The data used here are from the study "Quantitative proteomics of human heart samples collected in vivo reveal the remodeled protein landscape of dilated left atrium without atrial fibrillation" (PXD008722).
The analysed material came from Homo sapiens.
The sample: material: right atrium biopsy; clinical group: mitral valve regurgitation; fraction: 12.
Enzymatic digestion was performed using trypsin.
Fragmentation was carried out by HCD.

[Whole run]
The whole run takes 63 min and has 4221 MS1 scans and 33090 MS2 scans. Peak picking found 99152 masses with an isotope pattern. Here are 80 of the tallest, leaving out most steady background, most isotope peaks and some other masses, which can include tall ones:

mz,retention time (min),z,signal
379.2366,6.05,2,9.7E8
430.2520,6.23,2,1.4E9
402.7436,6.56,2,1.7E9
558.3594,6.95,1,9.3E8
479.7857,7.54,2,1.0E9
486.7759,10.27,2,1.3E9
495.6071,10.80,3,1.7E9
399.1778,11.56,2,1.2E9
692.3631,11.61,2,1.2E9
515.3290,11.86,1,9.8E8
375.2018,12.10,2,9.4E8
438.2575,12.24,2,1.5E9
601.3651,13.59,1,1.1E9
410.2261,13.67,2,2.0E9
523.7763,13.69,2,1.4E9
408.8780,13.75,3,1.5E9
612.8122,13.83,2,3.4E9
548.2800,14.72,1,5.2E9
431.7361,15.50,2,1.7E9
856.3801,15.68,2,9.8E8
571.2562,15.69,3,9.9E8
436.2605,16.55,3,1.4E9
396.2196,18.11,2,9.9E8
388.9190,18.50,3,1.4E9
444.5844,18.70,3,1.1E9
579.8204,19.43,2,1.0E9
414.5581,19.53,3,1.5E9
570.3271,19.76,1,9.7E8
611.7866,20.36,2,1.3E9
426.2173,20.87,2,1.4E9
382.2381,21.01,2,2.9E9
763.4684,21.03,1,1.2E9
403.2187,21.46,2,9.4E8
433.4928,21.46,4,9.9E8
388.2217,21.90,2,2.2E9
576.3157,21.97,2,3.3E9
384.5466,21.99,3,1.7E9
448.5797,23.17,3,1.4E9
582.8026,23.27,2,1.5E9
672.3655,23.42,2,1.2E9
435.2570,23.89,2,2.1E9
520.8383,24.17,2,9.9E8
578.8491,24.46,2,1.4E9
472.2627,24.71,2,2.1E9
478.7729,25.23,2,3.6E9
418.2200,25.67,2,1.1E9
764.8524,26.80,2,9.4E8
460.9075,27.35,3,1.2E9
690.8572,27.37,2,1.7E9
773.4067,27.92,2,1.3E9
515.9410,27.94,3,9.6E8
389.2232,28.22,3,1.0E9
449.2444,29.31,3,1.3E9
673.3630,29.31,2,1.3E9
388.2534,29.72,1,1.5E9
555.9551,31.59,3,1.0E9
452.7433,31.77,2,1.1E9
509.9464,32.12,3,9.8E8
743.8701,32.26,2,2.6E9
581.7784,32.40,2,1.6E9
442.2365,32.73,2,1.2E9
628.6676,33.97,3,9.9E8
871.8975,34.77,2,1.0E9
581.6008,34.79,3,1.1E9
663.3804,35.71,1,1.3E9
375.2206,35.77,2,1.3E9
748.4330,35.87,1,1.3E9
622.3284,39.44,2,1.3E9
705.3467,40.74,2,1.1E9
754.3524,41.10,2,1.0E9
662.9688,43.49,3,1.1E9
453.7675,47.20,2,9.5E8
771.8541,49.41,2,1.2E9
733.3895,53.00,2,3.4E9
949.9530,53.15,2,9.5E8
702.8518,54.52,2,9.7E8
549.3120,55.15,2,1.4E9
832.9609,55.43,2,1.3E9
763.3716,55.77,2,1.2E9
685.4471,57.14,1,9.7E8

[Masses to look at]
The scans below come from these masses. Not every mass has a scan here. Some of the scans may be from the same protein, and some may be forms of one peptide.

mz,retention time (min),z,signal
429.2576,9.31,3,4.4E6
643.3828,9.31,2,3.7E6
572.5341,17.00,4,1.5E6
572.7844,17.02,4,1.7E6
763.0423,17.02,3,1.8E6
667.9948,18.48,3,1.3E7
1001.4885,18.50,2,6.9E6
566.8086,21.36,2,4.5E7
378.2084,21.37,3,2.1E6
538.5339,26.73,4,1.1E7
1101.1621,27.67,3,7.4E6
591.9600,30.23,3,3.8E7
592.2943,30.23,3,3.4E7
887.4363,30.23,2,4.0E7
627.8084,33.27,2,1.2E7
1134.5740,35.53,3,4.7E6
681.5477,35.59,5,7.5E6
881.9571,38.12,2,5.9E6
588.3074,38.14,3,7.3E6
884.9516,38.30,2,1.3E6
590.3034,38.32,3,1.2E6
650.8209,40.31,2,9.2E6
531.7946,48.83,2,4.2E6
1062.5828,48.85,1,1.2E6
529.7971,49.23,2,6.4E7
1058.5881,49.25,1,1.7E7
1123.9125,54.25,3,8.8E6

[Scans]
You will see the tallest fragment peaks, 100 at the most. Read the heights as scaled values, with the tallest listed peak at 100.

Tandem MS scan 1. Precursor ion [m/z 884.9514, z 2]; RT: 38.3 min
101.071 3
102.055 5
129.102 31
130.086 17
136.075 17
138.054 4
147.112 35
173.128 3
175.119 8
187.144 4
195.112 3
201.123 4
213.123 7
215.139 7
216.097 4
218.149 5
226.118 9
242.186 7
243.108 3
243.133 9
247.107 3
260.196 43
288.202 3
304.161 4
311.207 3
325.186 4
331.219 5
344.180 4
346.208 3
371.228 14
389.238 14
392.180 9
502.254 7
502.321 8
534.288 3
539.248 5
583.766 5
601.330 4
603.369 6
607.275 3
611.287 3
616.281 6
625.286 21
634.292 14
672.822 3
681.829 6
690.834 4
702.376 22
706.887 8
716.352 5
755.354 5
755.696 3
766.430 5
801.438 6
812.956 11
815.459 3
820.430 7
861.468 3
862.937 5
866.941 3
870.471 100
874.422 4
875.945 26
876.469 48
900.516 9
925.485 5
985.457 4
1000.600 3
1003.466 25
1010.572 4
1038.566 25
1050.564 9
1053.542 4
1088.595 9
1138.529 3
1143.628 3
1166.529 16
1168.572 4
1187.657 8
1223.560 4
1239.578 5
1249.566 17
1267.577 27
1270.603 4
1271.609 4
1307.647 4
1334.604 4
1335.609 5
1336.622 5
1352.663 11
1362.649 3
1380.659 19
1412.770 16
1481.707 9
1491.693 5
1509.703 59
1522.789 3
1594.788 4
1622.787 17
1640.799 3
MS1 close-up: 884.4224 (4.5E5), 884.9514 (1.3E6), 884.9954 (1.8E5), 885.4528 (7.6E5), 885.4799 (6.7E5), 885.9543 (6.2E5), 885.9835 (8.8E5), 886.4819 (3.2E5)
Annotated peaks:
a1	102.055
y1-H2O	129.102
y1-NH3	130.086
imm Y	136.075
y1	147.112
int TI-CO	187.144
int TI	215.139
y2-H2O	242.186
int LE	243.133
y2	260.196
int TLE	344.180
y3-H2O	371.228
y3	389.238
y4	502.321
b10(2+)	583.766
b5	601.330
y5	603.369
b11-H2O(2+)	625.286
b11(2+)	634.292
b12-H2O(2+)	681.829
b12(2+)	690.834
b6	716.352
b13(2+)	755.354
y6	766.430
y14(2+)	820.430
b8	874.422
prec-H2O(2+)	875.945
b9-H2O	985.457
b9	1003.466
y9	1053.542
a10	1138.529
b10	1166.529
y10	1168.572
a11	1239.578
b11-H2O	1249.566
b11	1267.577
y11-NH3	1307.647
a12	1352.663
b12-H2O	1362.649
b12	1380.659
a13	1481.707
b13-H2O	1491.693
b13	1509.703
a14	1594.788
b14	1622.787
Candidate: ETTIRDTGEYTLELK
Confidence: firm, 99%
Other possibilities: none in contention

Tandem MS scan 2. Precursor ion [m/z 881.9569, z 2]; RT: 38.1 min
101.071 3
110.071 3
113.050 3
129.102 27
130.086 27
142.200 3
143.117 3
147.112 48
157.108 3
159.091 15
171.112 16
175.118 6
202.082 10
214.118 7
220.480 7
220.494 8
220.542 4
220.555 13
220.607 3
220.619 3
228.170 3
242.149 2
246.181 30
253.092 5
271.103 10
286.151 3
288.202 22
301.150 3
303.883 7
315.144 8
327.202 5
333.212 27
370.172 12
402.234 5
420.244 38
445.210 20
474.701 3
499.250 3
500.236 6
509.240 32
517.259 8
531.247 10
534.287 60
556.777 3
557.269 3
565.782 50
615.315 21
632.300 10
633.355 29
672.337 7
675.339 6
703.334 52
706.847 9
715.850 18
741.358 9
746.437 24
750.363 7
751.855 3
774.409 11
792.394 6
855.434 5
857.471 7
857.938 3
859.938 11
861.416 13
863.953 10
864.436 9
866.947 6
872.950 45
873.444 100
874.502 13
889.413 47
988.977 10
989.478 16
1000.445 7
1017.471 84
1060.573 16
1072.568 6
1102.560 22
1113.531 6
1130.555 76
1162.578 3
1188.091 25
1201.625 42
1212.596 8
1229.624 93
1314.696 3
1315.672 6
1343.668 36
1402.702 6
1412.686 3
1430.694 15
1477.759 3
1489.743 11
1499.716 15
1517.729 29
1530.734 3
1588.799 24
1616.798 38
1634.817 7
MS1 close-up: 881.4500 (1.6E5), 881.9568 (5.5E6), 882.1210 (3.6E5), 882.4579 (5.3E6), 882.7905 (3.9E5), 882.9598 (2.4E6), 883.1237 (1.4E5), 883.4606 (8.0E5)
Annotated peaks:
imm Q	101.071
y1-H2O	129.102
y1-NH3	130.086
y1	147.112
imm W	159.091
int NS	202.082
int VN	214.118
y2-H2O	228.170
int QL	242.149
y2	246.181
b2	286.151
int VNS	301.150
int WQ	315.144
int LVN	327.202
y3	333.212
y4-H2O	402.234
y4	420.244
b8(2+)	445.210
b9-H2O(2+)	500.236
b9(2+)	509.240
y5-NH3	517.259
b5	531.247
y5	534.287
b10-H2O(2+)	556.777
b10-NH3(2+)	557.269
b10(2+)	565.782
b11(2+)	615.315
b6	632.300
y6	633.355
b12(2+)	672.337
a7	675.339
b7	703.334
b13-H2O(2+)	706.847
b13(2+)	715.850
y7	746.437
b14-H2O(2+)	750.363
y8-NH3	857.471
a8	861.416
prec-H2O(2+)	872.950
prec-NH3(2+)	873.444
y8	874.502
b8	889.413
a9	989.478
b9-NH3	1000.445
b9	1017.471
y9	1060.573
a10	1102.560
b10-NH3	1113.531
b10	1130.555
a11	1201.625
b11-NH3	1212.596
b11	1229.624
a12	1315.672
b12	1343.668
a13	1402.702
b13-H2O	1412.686
b13	1430.694
y14	1477.759
a14	1489.743
b14-H2O	1499.716
b14	1517.729
y15-H2O	1588.799
b15	1616.798
Candidate: RESGTTAWQLVNSSVK
Confidence: firm, 99%
Other possibilities: none in contention

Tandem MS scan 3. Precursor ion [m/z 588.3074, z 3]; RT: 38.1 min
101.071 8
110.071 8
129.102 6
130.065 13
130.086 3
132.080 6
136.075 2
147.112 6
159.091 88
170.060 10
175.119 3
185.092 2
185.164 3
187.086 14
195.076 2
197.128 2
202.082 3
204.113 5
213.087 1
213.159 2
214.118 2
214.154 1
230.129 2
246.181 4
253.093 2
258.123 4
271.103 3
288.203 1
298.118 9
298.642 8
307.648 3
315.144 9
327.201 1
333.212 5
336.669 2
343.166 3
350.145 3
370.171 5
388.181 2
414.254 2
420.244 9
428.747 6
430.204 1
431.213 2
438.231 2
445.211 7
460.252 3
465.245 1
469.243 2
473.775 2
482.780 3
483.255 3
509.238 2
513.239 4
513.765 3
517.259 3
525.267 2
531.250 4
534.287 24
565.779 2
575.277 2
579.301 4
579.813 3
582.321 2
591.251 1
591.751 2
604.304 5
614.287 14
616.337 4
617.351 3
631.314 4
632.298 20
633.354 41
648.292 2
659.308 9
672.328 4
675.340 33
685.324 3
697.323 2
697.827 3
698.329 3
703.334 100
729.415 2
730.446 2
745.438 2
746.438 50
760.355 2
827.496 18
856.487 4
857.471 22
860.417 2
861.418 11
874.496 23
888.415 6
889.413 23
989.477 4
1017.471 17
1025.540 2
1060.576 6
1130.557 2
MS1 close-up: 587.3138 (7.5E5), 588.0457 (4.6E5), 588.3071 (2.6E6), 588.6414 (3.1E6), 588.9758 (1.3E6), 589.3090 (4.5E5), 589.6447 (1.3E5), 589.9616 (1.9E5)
Same neutral mass as scan 2, in a different charge state and at about the same time. Recurring here: that scan's y2, y3, y4, y5, y6, y7, y8 and y9.
Annotated peaks:
imm Q	101.071
y1-H2O	129.102
y1-NH3	130.086
y1	147.112
imm W	159.091
int LV-CO	185.164
int NS	202.082
int LV	213.159
int VN	214.118
int AW-CO	230.129
y2	246.181
int AW	258.123
b6-H2O(2+)	307.648
int WQ	315.144
int LVN	327.201
y3	333.212
b7-H2O(2+)	343.166
int VNSS	388.181
y4	420.244
y8-H2O(2+)	428.747
b4	430.204
b8(2+)	445.211
b9(2+)	509.238
b5-H2O	513.239
y5-NH3	517.259
b5	531.250
y5	534.287
b10(2+)	565.779
a6	604.304
b6-H2O	614.287
b6	632.298
y6	633.354
a7	675.340
b7-H2O	685.324
b7	703.334
y7-NH3	729.415
y7	746.438
y8-H2O	856.487
y8-NH3	857.471
a8	861.418
y8	874.496
b8	889.413
a9	989.477
b9	1017.471
y9	1060.576
b10	1130.557
Candidate: RESGTTAWQLVNSSVK
Confidence: firm, 99%
Other possibilities: none in contention

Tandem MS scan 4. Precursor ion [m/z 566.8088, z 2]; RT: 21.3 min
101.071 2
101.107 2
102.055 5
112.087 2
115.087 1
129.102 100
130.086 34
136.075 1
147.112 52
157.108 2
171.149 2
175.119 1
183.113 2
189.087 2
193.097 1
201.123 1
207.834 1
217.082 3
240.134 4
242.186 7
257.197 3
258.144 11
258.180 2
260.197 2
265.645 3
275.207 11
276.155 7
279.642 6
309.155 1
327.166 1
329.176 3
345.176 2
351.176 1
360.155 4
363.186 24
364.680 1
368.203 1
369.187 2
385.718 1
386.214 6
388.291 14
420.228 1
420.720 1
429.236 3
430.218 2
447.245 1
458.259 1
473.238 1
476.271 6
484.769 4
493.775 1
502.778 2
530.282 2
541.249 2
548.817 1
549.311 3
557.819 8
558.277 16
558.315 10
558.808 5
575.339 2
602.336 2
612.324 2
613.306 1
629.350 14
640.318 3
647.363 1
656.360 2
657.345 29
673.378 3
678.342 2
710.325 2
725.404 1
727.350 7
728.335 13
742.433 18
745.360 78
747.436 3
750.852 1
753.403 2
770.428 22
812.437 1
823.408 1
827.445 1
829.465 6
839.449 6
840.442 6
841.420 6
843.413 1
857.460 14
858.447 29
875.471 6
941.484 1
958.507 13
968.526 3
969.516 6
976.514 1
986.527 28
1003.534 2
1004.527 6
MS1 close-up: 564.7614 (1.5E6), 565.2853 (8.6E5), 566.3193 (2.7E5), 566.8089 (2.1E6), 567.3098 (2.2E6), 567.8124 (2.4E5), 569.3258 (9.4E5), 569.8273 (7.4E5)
Annotated peaks:
imm Q	101.071
imm K	101.107
imm E	102.055
imm R-NH3	112.087
y1-H2O	129.102
y1-NH3	130.086
y1	147.112
y2-H2O	258.144
y2	276.155
b4(2+)	279.642
b5(2+)	329.176
y3-H2O	345.176
y3	363.186
b6(2+)	385.718
b7-H2O(2+)	420.228
b7-NH3(2+)	420.720
b7(2+)	429.236
b3	430.218
y4-H2O	458.259
y4	476.271
a4	530.282
b4-NH3	541.249
b4	558.277
y5-NH3	558.315
y5	575.339
a5	629.350
b5-NH3	640.318
b5	657.345
a6	742.433
b6-NH3	753.403
b6	770.428
a7	829.465
b7-H2O	839.449
b7-NH3	840.442
b7	857.460
y8	976.514
Candidate: RSWQVISEK
Confidence: firm, 99%
Other possibilities: none in contention

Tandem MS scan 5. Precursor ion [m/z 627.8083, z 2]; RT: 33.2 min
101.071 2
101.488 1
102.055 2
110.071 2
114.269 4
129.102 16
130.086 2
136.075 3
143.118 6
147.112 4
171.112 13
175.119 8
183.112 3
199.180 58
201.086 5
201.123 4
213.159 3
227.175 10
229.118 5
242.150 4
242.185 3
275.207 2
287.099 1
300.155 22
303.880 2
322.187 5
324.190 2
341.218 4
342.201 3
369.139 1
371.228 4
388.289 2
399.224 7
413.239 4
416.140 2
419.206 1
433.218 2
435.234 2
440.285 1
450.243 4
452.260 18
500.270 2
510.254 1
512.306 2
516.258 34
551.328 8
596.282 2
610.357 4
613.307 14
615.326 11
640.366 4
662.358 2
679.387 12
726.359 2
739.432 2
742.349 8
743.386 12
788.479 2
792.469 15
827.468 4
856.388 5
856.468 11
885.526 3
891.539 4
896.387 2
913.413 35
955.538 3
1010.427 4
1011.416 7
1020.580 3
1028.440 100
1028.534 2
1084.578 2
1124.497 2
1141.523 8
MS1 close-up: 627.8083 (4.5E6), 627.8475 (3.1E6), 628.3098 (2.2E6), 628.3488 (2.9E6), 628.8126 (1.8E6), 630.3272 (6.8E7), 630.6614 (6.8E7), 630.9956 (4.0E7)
Annotated peaks:
imm Q	101.071
imm E	102.055
imm Y	136.075
y1	175.119
a2	199.180
int IN(+0.98)-CO	201.123
b2	227.175
int IN(+0.98)	229.118
int N(+0.98)GN	287.099
y2	322.187
b3-H2O	324.190
b3	342.201
a4	371.228
b4	399.224
int N(+0.98)GNE	416.140
y3-NH3	433.218
y3	450.243
y4-NH3	596.282
y4	613.307
y5	742.349
y6	856.388
y7-NH3	896.387
y7	913.413
y8-H2O	1010.427
y8-NH3	1011.416
y8	1028.440
y9-NH3	1124.497
y9	1141.523
Candidate: LIN(+0.98)GNEYQFR
Confidence: firm, 99%
Other possibilities: none in contention

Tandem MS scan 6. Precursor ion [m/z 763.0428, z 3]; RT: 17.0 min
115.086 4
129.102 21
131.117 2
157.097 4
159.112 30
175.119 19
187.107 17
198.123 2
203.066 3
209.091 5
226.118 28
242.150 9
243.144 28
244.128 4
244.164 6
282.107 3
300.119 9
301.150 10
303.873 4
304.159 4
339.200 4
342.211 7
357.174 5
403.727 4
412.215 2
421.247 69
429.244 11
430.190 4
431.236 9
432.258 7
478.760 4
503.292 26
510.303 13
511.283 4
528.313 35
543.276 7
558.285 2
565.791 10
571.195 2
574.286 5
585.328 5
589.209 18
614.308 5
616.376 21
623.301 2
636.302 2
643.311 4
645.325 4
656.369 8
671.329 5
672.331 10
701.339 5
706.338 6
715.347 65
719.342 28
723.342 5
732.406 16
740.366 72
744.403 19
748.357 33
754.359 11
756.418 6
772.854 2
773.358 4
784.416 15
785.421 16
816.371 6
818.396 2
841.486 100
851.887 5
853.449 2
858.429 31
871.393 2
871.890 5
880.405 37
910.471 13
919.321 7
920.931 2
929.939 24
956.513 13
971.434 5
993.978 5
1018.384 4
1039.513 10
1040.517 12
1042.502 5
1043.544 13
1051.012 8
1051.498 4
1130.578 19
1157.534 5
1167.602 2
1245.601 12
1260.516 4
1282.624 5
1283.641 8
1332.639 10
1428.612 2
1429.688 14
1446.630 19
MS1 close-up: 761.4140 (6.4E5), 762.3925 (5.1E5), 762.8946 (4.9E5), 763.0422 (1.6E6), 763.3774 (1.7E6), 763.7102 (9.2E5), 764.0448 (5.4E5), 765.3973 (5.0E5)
Annotated peaks:
int VG-CO	129.102
int VG	157.097
a2	159.112
y1	175.119
b2	187.107
int PQ-CO	198.123
int SD	203.066
int PQ	226.118
int QI	242.150
y4-H2O(2+)	243.144
int SDP-H2O	282.107
int SDP	300.119
b3	301.150
y2	304.159
int PQI	339.200
int VNK	342.211
b4-NH3	412.215
y7(2+)	421.247
b4	429.244
y3	432.258
y8(2+)	478.760
y4	503.292
b5-H2O	510.303
b5-NH3	511.283
b5	528.313
y10(2+)	565.791
b6	585.328
int PSDSSD	589.209
y5	616.376
y11(2+)	623.301
b7	656.369
y13-H2O(2+)	706.338
y13(2+)	715.347
y14(2+)	772.854
y14(2+) isotope	773.358
y15(2+)	816.371
y7	841.486
y16(2+)	851.887
b9	858.429
y17-H2O(2+)	871.393
y17-NH3(2+)	871.890
y17(2+)	880.405
y18-H2O(2+)	920.931
y18(2+)	929.939
y8	956.513
y19(2+)	993.978
y9	1043.544
y20(2+)	1051.012
y10	1130.578
b12	1157.534
y11	1245.601
y12	1332.639
b15-H2O	1428.612
y13	1429.688
b15	1446.630
Candidate: SVNKVGASDPSDSSDPQIAKER
Confidence: firm, 99%
Other possibilities: none in contention

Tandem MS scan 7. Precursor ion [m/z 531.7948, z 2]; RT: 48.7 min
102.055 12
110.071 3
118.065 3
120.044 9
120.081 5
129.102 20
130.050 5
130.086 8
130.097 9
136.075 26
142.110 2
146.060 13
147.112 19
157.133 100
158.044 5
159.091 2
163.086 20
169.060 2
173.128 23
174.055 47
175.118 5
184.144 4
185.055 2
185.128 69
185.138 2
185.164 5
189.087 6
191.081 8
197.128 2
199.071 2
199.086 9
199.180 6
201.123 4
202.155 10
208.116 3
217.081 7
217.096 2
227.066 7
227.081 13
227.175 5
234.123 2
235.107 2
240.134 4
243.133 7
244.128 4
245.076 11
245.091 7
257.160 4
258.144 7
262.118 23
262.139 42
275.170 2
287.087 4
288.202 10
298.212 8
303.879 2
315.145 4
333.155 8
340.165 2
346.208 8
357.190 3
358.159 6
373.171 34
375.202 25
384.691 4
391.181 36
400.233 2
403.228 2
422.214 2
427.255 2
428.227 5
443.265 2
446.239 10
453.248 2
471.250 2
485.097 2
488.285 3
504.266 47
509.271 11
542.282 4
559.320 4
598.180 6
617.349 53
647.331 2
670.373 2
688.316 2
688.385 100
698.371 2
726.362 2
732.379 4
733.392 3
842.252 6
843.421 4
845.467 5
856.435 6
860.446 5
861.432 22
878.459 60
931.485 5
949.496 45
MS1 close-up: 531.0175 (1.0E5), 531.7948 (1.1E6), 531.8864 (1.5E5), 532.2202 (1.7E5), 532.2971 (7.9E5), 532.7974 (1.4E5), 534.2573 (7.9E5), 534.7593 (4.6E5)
Annotated peaks:
imm E	102.055
y1-H2O	129.102
y1-NH3	130.086
y1	147.112
a2	157.133
imm W	159.091
b2	185.128
int LI-CO	199.180
int ED-CO	217.081
int ED-H2O	227.066
int LI	227.175
int AW(+3.99)-CO	234.123
int IE	243.133
y2-H2O	244.128
int ED	245.076
int AW(+3.99)	262.118
y2	262.139
int ALI	298.212
int AW(+3.99)A	333.155
b3-H2O	357.190
int IED	358.159
y3-H2O	373.171
b3	375.202
y3	391.181
int ALIE	427.255
b4-H2O	428.227
b4	446.239
int W(+3.99)ALI	488.285
y4	504.266
b5	559.320
y5	617.349
y6-H2O	670.373
y6	688.385
y7-H2O	860.446
y7-NH3	861.432
y7	878.459
y8-H2O	931.485
y8	949.496
Candidate: LAW(+3.99)ALIEDK
Confidence: good, 90%
Other possibilities: none in contention

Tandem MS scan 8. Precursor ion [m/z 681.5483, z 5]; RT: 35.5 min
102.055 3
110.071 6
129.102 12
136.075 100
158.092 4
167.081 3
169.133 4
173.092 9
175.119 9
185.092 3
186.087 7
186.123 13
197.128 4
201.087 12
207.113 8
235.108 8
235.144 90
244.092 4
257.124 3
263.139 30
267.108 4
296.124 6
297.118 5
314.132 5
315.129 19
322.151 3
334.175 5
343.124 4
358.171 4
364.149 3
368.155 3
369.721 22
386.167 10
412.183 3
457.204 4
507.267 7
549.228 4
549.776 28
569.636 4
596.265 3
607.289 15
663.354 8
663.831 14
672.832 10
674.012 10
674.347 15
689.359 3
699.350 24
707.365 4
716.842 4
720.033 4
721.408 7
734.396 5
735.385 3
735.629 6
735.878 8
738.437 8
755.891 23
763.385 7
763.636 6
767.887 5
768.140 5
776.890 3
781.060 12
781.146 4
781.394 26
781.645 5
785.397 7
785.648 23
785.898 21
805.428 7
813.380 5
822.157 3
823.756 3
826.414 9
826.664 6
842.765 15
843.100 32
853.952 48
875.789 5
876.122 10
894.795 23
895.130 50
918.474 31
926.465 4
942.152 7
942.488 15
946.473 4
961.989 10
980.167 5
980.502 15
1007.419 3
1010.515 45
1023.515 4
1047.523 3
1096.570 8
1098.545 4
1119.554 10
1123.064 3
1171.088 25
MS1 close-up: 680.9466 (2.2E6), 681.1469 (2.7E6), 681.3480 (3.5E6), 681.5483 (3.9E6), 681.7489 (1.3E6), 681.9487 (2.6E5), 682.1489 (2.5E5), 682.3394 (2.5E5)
Annotated peaks:
imm E	102.055
imm H	110.071
imm Y	136.075
y1-NH3	158.092
int PS-H2O	167.081
int PV-CO	169.133
int AE-CO	173.092
y1	175.119
int PS	185.092
int NA	186.087
int GK	186.123
int PV	197.128
int AE	201.087
int YA-CO	207.113
int YA	235.108
a2	235.144
int EN	244.092
int NAA	257.124
b2	263.139
int PSE-H2O	296.124
int AEN-H2O	297.118
int PSE	314.132
int AEN	315.129
int PSH	322.151
b3	334.175
int YAE	364.149
y6(2+)	369.721
int AENA	386.167
y9(2+)	549.776
y15(3+)	569.636
y10(2+)	607.289
y11(2+)	663.831
y18(3+)	674.012
y18(3+) isotope	674.347
y12(2+)	699.350
y6-NH3	721.408
y6	738.437
y13(2+)	755.891
y21(3+)	781.060
y21(3+) isotope	781.394
y14(2+)	805.428
y22(3+)	823.756
y23(3+)	842.765
y23(3+) isotope	843.100
y15(2+)	853.952
y24(3+)	875.789
y24(3+) isotope	876.122
y25(3+)	894.795
y25(3+) isotope	895.130
y16(2+)	918.474
y27(3+)	942.152
y27(3+) isotope	942.488
y17(2+)	961.989
y28(3+)	980.167
y28(3+) isotope	980.502
y18(2+)	1010.515
y9	1098.545
y21(2+)	1171.088
Candidate: VYAENAAGVGKPSHPSEPVLAIDAC(+57.02)EPPRNVR at M+3
Confidence: firm, 98%
Other possibilities: none in contention

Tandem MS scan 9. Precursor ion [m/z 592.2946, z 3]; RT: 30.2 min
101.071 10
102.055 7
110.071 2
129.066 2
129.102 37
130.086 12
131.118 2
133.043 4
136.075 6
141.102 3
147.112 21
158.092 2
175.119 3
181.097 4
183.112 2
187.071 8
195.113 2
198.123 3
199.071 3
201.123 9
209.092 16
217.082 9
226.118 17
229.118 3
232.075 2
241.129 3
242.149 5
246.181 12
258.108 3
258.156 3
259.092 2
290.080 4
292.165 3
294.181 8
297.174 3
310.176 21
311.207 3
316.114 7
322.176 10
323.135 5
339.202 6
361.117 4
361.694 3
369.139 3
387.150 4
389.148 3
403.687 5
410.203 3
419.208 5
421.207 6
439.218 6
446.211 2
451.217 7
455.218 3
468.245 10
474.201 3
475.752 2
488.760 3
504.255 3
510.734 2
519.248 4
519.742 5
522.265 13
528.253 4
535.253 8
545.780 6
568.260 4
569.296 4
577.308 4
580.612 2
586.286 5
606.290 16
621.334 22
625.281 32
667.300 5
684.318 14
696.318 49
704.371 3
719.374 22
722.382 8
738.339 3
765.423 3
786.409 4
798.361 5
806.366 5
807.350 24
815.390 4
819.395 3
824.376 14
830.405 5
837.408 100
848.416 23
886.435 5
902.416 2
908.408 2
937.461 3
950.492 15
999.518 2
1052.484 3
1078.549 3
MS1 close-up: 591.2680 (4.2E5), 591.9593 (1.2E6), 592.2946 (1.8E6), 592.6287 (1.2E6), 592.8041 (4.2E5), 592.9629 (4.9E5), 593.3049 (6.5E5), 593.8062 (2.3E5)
Annotated peaks:
imm Q	101.071
imm E	102.055
int AG	129.066
y1-H2O	129.102
y1-NH3	130.086
imm Y	136.075
y1	147.112
int TV-H2O	183.112
int GE	187.071
int TD-H2O	199.071
int TV	201.123
int TD	217.082
int DL	229.118
b2-NH3	241.129
int LQ	242.149
int AGE	258.108
b2	258.156
int EE	259.092
y2-H2O	292.165
y2	310.176
int GEE	316.114
b6(2+)	361.694
int AGEE	387.150
y7-H2O(2+)	403.687
b7-H2O(2+)	410.203
b7(2+)	419.208
y3-H2O	421.207
y3	439.218
b8(2+)	475.752
b4-H2O	504.255
b4	522.265
y4	568.260
prec-NH3(3+)	586.286
b5	621.334
y5	625.281
y6	696.318
b6-H2O	704.371
b6	722.382
y7-H2O	806.366
y7-NH3	807.350
b7-H2O	819.395
y7	824.376
b7	837.408
y8	937.461
b8	950.492
y9	1052.484
b9	1078.549
Candidate: TRYTVTDLQAGEEYK at M+1
Confidence: firm, 99%
Other possibilities: none in contention

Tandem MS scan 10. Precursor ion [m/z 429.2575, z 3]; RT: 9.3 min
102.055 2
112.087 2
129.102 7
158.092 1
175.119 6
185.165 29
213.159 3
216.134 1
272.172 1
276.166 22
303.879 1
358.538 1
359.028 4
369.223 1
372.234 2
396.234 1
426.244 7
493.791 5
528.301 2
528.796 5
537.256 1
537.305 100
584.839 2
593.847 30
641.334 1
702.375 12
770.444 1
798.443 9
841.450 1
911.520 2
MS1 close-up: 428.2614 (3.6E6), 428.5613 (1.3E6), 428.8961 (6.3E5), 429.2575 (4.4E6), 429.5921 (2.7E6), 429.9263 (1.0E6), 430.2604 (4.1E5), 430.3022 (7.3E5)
Annotated peaks:
imm E	102.055
imm R-NH3	112.087
y1-NH3	158.092
y1	175.119
a2	185.165
b2	213.159
int SK	216.134
y2	276.166
y9(3+)	358.538
int SKR	372.234
y10(3+)	396.234
y8(2+)	493.791
y9-H2O(2+)	528.301
y9-NH3(2+)	528.796
y9(2+)	537.305
y10-H2O(2+)	584.839
y10(2+)	593.847
y6	702.375
y7-NH3	841.450
Candidate: VISKRPISETR
Confidence: firm, 99%
Other possibilities: none in contention

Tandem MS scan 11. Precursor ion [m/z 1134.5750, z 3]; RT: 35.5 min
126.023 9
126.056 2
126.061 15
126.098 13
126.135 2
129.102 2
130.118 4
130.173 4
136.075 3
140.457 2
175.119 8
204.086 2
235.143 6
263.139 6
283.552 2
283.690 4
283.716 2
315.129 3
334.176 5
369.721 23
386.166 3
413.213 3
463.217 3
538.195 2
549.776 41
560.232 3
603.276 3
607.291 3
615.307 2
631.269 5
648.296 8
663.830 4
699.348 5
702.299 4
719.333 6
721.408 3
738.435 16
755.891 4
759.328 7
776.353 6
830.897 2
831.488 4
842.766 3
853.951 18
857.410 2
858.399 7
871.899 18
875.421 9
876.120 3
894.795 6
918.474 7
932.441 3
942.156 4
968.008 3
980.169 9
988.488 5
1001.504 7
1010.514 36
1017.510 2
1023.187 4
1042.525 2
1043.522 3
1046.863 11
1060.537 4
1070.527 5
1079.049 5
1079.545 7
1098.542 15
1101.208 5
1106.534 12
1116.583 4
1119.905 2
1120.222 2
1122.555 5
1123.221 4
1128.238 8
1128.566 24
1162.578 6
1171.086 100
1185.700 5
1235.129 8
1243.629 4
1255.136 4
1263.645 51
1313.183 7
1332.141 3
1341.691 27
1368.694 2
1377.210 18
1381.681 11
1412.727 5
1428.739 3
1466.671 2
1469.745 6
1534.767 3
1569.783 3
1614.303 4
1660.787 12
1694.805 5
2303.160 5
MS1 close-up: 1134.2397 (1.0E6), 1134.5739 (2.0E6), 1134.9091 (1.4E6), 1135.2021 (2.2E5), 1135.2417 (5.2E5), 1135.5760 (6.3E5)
Annotated peaks:
imm Y	136.075
y1	175.119
a2	235.143
b2	263.139
int AEN	315.129
b3	334.176
y6(2+)	369.721
int AENA	386.166
b4	463.217
y9(2+)	549.776
b5-NH3	560.232
y10(2+)	607.291
b6-NH3	631.269
b6	648.296
y11(2+)	663.830
y12(2+)	699.348
b7-NH3	702.299
b7	719.333
y6-NH3	721.408
y6	738.435
y13(2+)	755.891
b8-NH3	759.328
b8	776.353
y15(2+)	853.951
b9-H2O	857.410
b9-NH3	858.399
b9	875.421
y16(2+)	918.474
b10	932.441
y18-H2O(2+)	1001.504
y18(2+)	1010.514
y29(3+)	1023.187
b11-H2O	1042.525
b11-NH3	1043.522
y30(3+)	1046.863
b11	1060.537
y19-NH3(2+)	1070.527
y19(2+)	1079.049
y19(2+) isotope	1079.545
y9	1098.542
y31(3+)	1101.208
y20(2+)	1122.555
prec-H2O(3+)	1128.238
prec-NH3(3+)	1128.566
y21-NH3(2+)	1162.578
y21(2+)	1171.086
y22(2+)	1235.129
y23-NH3(2+)	1255.136
y23(2+)	1263.645
y24(2+)	1313.183
b26(2+)	1332.141
y25(2+)	1341.691
y26-NH3(2+)	1368.694
y26(2+)	1377.210
b14	1381.681
y27(2+)	1412.727
y28(2+)	1469.745
y30(2+)	1569.783
b17	1694.805
b23	2303.160
Candidate: VYAENAAGVGKPSHPSEPVLAIDAC(+57.02)EPPRNVR at M+1
Confidence: firm, 99%
Other possibilities: none in contention

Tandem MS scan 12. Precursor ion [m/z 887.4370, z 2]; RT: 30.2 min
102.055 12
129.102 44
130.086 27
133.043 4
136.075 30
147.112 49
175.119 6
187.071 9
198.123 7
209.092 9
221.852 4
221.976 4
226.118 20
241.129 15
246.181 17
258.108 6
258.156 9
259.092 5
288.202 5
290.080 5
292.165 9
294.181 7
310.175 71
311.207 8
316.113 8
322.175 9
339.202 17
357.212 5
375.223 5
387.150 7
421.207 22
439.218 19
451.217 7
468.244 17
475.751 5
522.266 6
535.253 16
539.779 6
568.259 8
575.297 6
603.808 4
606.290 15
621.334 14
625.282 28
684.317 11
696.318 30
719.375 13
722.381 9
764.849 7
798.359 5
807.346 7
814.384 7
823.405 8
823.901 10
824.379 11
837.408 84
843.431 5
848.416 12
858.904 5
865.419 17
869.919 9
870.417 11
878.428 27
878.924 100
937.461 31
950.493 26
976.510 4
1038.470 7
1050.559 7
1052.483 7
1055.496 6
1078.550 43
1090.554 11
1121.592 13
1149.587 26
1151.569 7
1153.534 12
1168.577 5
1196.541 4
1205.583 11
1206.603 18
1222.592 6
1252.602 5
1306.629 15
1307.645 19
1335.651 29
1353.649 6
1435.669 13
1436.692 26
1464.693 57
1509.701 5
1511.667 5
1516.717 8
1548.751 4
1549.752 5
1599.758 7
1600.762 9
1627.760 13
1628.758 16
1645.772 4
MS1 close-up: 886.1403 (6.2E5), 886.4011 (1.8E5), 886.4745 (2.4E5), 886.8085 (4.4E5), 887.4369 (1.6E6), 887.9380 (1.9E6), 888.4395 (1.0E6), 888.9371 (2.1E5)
Annotated peaks:
imm E	102.055
y1-H2O	129.102
y1-NH3	130.086
imm Y	136.075
y1	147.112
int GE	187.071
b2-NH3	241.129
int AGE	258.108
b2	258.156
int EE	259.092
y2-H2O	292.165
y2	310.175
int GEE	316.113
int AGEE	387.150
y3-H2O	421.207
y3	439.218
b8(2+)	475.751
b4	522.266
b9(2+)	539.779
y4	568.259
b10(2+)	575.297
b11(2+)	603.808
b5	621.334
y5	625.282
y6	696.318
b6	722.381
y7-NH3	807.346
b14(2+)	814.384
y7	824.379
b7	837.408
prec-H2O(2+)	878.428
prec-NH3(2+)	878.924
y8	937.461
b8	950.493
a9	1050.559
y9	1052.483
b9	1078.550
a10	1121.592
b10	1149.587
y10	1153.534
b11	1206.603
y11	1252.602
b12	1335.651
y12	1353.649
a13	1436.692
b13	1464.693
y13	1516.717
a14	1599.758
a14 isotope	1600.762
b14	1627.760
b14 isotope	1628.758
Candidate: TRYTVTDLQAGEEYK
Confidence: firm, 99%
Other possibilities: none in contention

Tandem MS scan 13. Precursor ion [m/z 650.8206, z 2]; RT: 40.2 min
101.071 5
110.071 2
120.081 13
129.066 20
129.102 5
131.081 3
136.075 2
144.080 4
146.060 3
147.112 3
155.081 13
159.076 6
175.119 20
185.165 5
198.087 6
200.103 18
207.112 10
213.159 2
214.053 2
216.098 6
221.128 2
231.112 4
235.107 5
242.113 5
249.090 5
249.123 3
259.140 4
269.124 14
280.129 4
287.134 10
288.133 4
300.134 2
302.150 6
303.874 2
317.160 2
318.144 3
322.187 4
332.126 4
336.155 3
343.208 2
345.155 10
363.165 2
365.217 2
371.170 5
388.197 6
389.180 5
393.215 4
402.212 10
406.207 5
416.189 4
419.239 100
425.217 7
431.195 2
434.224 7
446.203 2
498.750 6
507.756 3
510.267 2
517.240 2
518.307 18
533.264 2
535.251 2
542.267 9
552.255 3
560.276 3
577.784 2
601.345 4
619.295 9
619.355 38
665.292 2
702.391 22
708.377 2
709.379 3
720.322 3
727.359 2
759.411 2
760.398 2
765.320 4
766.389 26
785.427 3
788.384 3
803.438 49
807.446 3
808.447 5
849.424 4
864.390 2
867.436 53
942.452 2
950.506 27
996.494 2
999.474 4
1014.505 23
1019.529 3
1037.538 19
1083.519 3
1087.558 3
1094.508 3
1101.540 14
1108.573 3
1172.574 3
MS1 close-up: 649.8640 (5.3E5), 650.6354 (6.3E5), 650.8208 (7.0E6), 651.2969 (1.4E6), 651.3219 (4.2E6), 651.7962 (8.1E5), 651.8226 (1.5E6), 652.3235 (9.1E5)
Annotated peaks:
a2	101.071
imm F	120.081
b2	129.066
int AS-CO	131.081
int AS	159.076
y1	175.119
int GAS-H2O	198.087
b3	200.103
int SF-CO	207.112
int GAS	216.098
int FT-CO	221.128
int FT-H2O	231.112
int SF	235.107
int TM(+15.99)	249.090
int FT	249.123
a4	259.140
b4-H2O	269.124
b4	287.134
int SFT-H2O	318.144
y2	322.187
int SFT	336.155
int GASF	363.165
y3-NH3	402.212
b5-H2O	416.189
y3	419.239
y7-H2O(2+)	425.217
y7(2+)	434.224
y8-H2O(2+)	498.750
y8(2+)	507.756
b6-H2O	517.240
y4	518.307
b6	535.251
y9-H2O(2+)	542.267
y10-H2O(2+)	577.784
y5-H2O	601.345
y5	619.355
y6-CH4SO	702.391
b8-H2O	765.320
y6	766.389
y7-CH4SO	803.438
y7-H2O	849.424
b9-H2O	864.390
y7	867.436
y8-CH4SO	950.506
y8-H2O	996.494
y8	1014.505
y9-CH4SO	1037.538
y9-H2O	1083.519
y9	1101.540
y10-CH4SO	1108.573
y10	1172.574
Candidate: AGASFTM(+15.99)TVPFR
Confidence: firm, 99%
Other possibilities: none in contention

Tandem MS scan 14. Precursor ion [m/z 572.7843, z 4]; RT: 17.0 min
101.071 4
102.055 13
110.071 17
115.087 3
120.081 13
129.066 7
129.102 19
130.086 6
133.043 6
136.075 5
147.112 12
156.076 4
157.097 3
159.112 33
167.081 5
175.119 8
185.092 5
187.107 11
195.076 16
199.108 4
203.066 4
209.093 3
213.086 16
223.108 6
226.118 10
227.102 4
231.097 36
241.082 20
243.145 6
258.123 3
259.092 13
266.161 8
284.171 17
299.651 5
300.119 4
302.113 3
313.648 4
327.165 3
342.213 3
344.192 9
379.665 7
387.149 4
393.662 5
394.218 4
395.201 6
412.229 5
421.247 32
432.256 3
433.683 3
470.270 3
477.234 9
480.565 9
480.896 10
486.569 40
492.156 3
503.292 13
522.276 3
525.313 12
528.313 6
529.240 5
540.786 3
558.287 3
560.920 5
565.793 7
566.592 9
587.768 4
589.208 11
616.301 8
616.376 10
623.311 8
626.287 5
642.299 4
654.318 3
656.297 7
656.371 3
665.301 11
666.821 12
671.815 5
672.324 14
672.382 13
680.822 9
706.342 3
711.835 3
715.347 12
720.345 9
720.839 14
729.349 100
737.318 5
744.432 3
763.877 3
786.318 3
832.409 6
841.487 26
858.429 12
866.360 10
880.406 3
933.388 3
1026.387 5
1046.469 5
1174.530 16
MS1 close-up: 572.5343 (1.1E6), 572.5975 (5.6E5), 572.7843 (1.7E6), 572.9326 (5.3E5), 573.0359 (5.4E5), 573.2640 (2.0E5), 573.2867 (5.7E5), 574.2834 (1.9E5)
Annotated peaks:
imm Q	101.071
imm E	102.055
a2	159.112
y1	175.119
b2	187.107
y4-H2O(2+)	243.145
int SDP	300.119
int VNK	342.213
int SDPS	387.149
y7(2+)	421.247
y3	432.256
y13(3+)	477.234
y4	503.292
y9(2+)	522.276
b5	528.313
y10(2+)	565.793
int PSDSSD	589.208
y5	616.376
y11(2+)	623.311
b7	656.371
y12(2+)	666.821
y13-H2O(2+)	706.342
y13(2+)	715.347
y6	744.432
y7	841.487
b9	858.429
y17(2+)	880.406
Candidate: SVNKVGASDPSDSSDPQIAKER at M+1
Confidence: firm, 99%
Other possibilities: none in contention

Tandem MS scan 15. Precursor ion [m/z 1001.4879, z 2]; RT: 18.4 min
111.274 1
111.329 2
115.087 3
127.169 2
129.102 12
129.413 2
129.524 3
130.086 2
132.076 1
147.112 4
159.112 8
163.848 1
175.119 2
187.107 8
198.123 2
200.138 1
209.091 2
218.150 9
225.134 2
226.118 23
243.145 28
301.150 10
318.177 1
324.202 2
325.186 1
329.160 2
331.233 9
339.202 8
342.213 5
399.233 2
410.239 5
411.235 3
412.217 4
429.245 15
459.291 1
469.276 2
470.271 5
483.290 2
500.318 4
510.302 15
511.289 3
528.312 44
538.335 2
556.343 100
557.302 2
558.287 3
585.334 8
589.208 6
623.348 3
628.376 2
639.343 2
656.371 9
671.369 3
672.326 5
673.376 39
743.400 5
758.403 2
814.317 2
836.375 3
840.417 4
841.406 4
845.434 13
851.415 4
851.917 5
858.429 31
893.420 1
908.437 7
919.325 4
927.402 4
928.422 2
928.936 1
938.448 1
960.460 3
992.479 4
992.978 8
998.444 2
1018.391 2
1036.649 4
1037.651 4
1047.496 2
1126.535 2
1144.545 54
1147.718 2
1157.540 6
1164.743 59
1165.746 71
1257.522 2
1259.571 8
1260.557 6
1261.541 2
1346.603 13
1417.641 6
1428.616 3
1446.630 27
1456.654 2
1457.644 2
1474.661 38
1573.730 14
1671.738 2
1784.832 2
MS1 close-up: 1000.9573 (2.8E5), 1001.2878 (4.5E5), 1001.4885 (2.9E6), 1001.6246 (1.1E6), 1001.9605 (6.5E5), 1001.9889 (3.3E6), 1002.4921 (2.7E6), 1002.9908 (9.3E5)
Against scan 6, the neutral mass is about 285.15 Da lighter. Recurring here: scan 6's b3, b4, b5, b6, b7, b9, b12 and b15. Shifted by that mass: that scan's y3 to 147.112 (y1 here), y4 to 218.150 (y2 here), y5 to 331.233 (y3 here), y7 to 556.343 (y5 here), y8 to 671.369 (y6 here).
Annotated peaks:
y1-H2O	129.102
y1-NH3	130.086
y1	147.112
a2	159.112
b2	187.107
int PQ-CO	198.123
y2-H2O	200.138
y2	218.150
int PQ	226.118
int NK	243.145
b3	301.150
y3	331.233
int PQI	339.202
int VNK	342.213
int NKVG	399.233
int PQIA	410.239
b4-H2O	411.235
b4-NH3	412.217
b4	429.245
y4	459.291
a5	500.318
b5-H2O	510.302
b5-NH3	511.289
b5	528.312
y5	556.343
b6	585.334
int PSDSSD	589.208
a7	628.376
b7-NH3	639.343
b7	656.371
y6	671.369
b8	743.400
y7	758.403
b17(2+)	836.375
b9-H2O	840.417
b9-NH3	841.406
y8	845.434
y17(2+)	851.415
y17(2+) isotope	851.917
b9	858.429
y18(2+)	908.437
b10-NH3	938.448
y9	960.460
prec-H2O(2+)	992.479
prec-NH3(2+)	992.978
y10	1047.496
y11-H2O	1126.535
y11	1144.545
b12	1157.540
y12	1259.571
y13	1346.603
y14	1417.641
b15-H2O	1428.616
b15	1446.630
y15-H2O	1456.654
y15-NH3	1457.644
y15	1474.661
y16	1573.730
b17	1671.738
b18	1784.832
Candidate: SVNKVGASDPSDSSDPQIAK
Confidence: firm, 99%
Other possibilities: none in contention

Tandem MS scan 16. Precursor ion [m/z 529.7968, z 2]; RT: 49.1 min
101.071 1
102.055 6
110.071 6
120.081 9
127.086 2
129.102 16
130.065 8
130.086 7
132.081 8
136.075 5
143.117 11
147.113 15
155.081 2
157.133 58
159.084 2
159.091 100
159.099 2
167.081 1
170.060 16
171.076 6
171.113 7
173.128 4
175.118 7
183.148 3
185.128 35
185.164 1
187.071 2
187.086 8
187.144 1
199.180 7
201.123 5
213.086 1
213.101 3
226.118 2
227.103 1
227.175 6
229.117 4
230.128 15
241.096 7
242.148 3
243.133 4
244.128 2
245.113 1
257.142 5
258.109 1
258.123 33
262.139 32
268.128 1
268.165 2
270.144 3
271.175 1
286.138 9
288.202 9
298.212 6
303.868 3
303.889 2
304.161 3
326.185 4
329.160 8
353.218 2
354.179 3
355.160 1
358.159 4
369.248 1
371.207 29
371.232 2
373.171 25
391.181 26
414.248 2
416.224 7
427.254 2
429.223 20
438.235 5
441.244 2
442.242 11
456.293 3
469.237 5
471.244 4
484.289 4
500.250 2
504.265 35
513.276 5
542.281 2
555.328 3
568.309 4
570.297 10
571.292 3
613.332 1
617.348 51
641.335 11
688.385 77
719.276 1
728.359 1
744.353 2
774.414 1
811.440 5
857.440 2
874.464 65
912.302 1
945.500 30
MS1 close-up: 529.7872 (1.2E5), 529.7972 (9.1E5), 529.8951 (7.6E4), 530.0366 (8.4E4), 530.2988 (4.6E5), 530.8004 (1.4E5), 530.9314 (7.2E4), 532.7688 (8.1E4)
Relative to scan 7, this peptide measures about 4.00 Da lighter. The peaks in common include that scan's b2, y1, y2, y3, y4, y5 and y6. Moved by the same mass: that scan's b3 to 371.207, b4 to 442.242, b5 to 555.328, y7 to 874.464, y8 to 945.500.
Annotated peaks:
imm E	102.055
y1-H2O	129.102
y1-NH3	130.086
y1	147.113
a2	157.133
imm W	159.091
b2	185.128
int LI-CO	199.180
int LI	227.175
int AW-CO	230.128
int IE	243.133
y2-H2O	244.128
y2-NH3	245.113
int AW	258.123
y2	262.139
int ALI	298.212
int AWA	329.160
int IED	358.159
b3	371.207
y3-H2O	373.171
y3	391.181
a4	414.248
int ALIE	427.254
y7-NH3(2+)	429.223
b4	442.242
int LIED	471.244
int WALI	484.289
y4	504.265
b5	555.328
y5	617.348
y6	688.385
y7-NH3	857.440
y7	874.464
y8	945.500
Candidate: LAWALIEDK
Confidence: firm, 99%
Other possibilities: none in contention

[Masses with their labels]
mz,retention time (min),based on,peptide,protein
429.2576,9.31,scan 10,VISKRPISETR,TTN
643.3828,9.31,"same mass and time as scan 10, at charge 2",VISKRPISETR,TTN
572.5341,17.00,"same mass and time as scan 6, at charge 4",SVNKVGASDPSDSSDPQIAKER,TTN
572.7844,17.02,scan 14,SVNKVGASDPSDSSDPQIAKER at M+1,TTN
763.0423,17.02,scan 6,SVNKVGASDPSDSSDPQIAKER,TTN
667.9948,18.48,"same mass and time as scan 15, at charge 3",SVNKVGASDPSDSSDPQIAK,TTN
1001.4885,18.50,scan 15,SVNKVGASDPSDSSDPQIAK,TTN
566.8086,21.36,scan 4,RSWQVISEK,TTN
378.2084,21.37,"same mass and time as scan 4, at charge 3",RSWQVISEK,TTN
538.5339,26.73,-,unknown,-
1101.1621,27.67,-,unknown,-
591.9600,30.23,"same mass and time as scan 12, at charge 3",TRYTVTDLQAGEEYK,TTN
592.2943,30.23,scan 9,TRYTVTDLQAGEEYK at M+1,TTN
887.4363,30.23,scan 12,TRYTVTDLQAGEEYK,TTN
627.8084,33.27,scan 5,LIN(+0.98)GNEYQFR,TTN
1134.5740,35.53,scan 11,VYAENAAGVGKPSHPSEPVLAIDAC(+57.02)EPPRNVR at M+1,TTN
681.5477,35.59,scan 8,VYAENAAGVGKPSHPSEPVLAIDAC(+57.02)EPPRNVR at M+3,TTN
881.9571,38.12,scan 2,RESGTTAWQLVNSSVK,TTN
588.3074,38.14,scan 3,RESGTTAWQLVNSSVK,TTN
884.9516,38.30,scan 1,ETTIRDTGEYTLELK,TTN
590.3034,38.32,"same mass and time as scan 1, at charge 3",ETTIRDTGEYTLELK,TTN
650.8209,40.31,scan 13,AGASFTM(+15.99)TVPFR,TTN
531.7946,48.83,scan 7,LAW(+3.99)ALIEDK,TTN
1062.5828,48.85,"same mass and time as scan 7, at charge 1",LAW(+3.99)ALIEDK,TTN
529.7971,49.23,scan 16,LAWALIEDK,TTN
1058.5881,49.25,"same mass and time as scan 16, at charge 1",LAWALIEDK,TTN
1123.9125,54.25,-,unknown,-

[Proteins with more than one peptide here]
- Scans 1, 2, 3, 4, 5, 6, 7, 8, 9, 10, 11, 12, 13, 14, 15 and 16: 11 peptides of Titin (TTN, Q8WZ42). These scans cover residues 27086-27107, 27127-27138, 27671-27702, 29024-29032, 29043-29052, 29128-29138, 29238-29252, 29420-29428, 29708-29723 and 30727-30741 of its 34350 residues.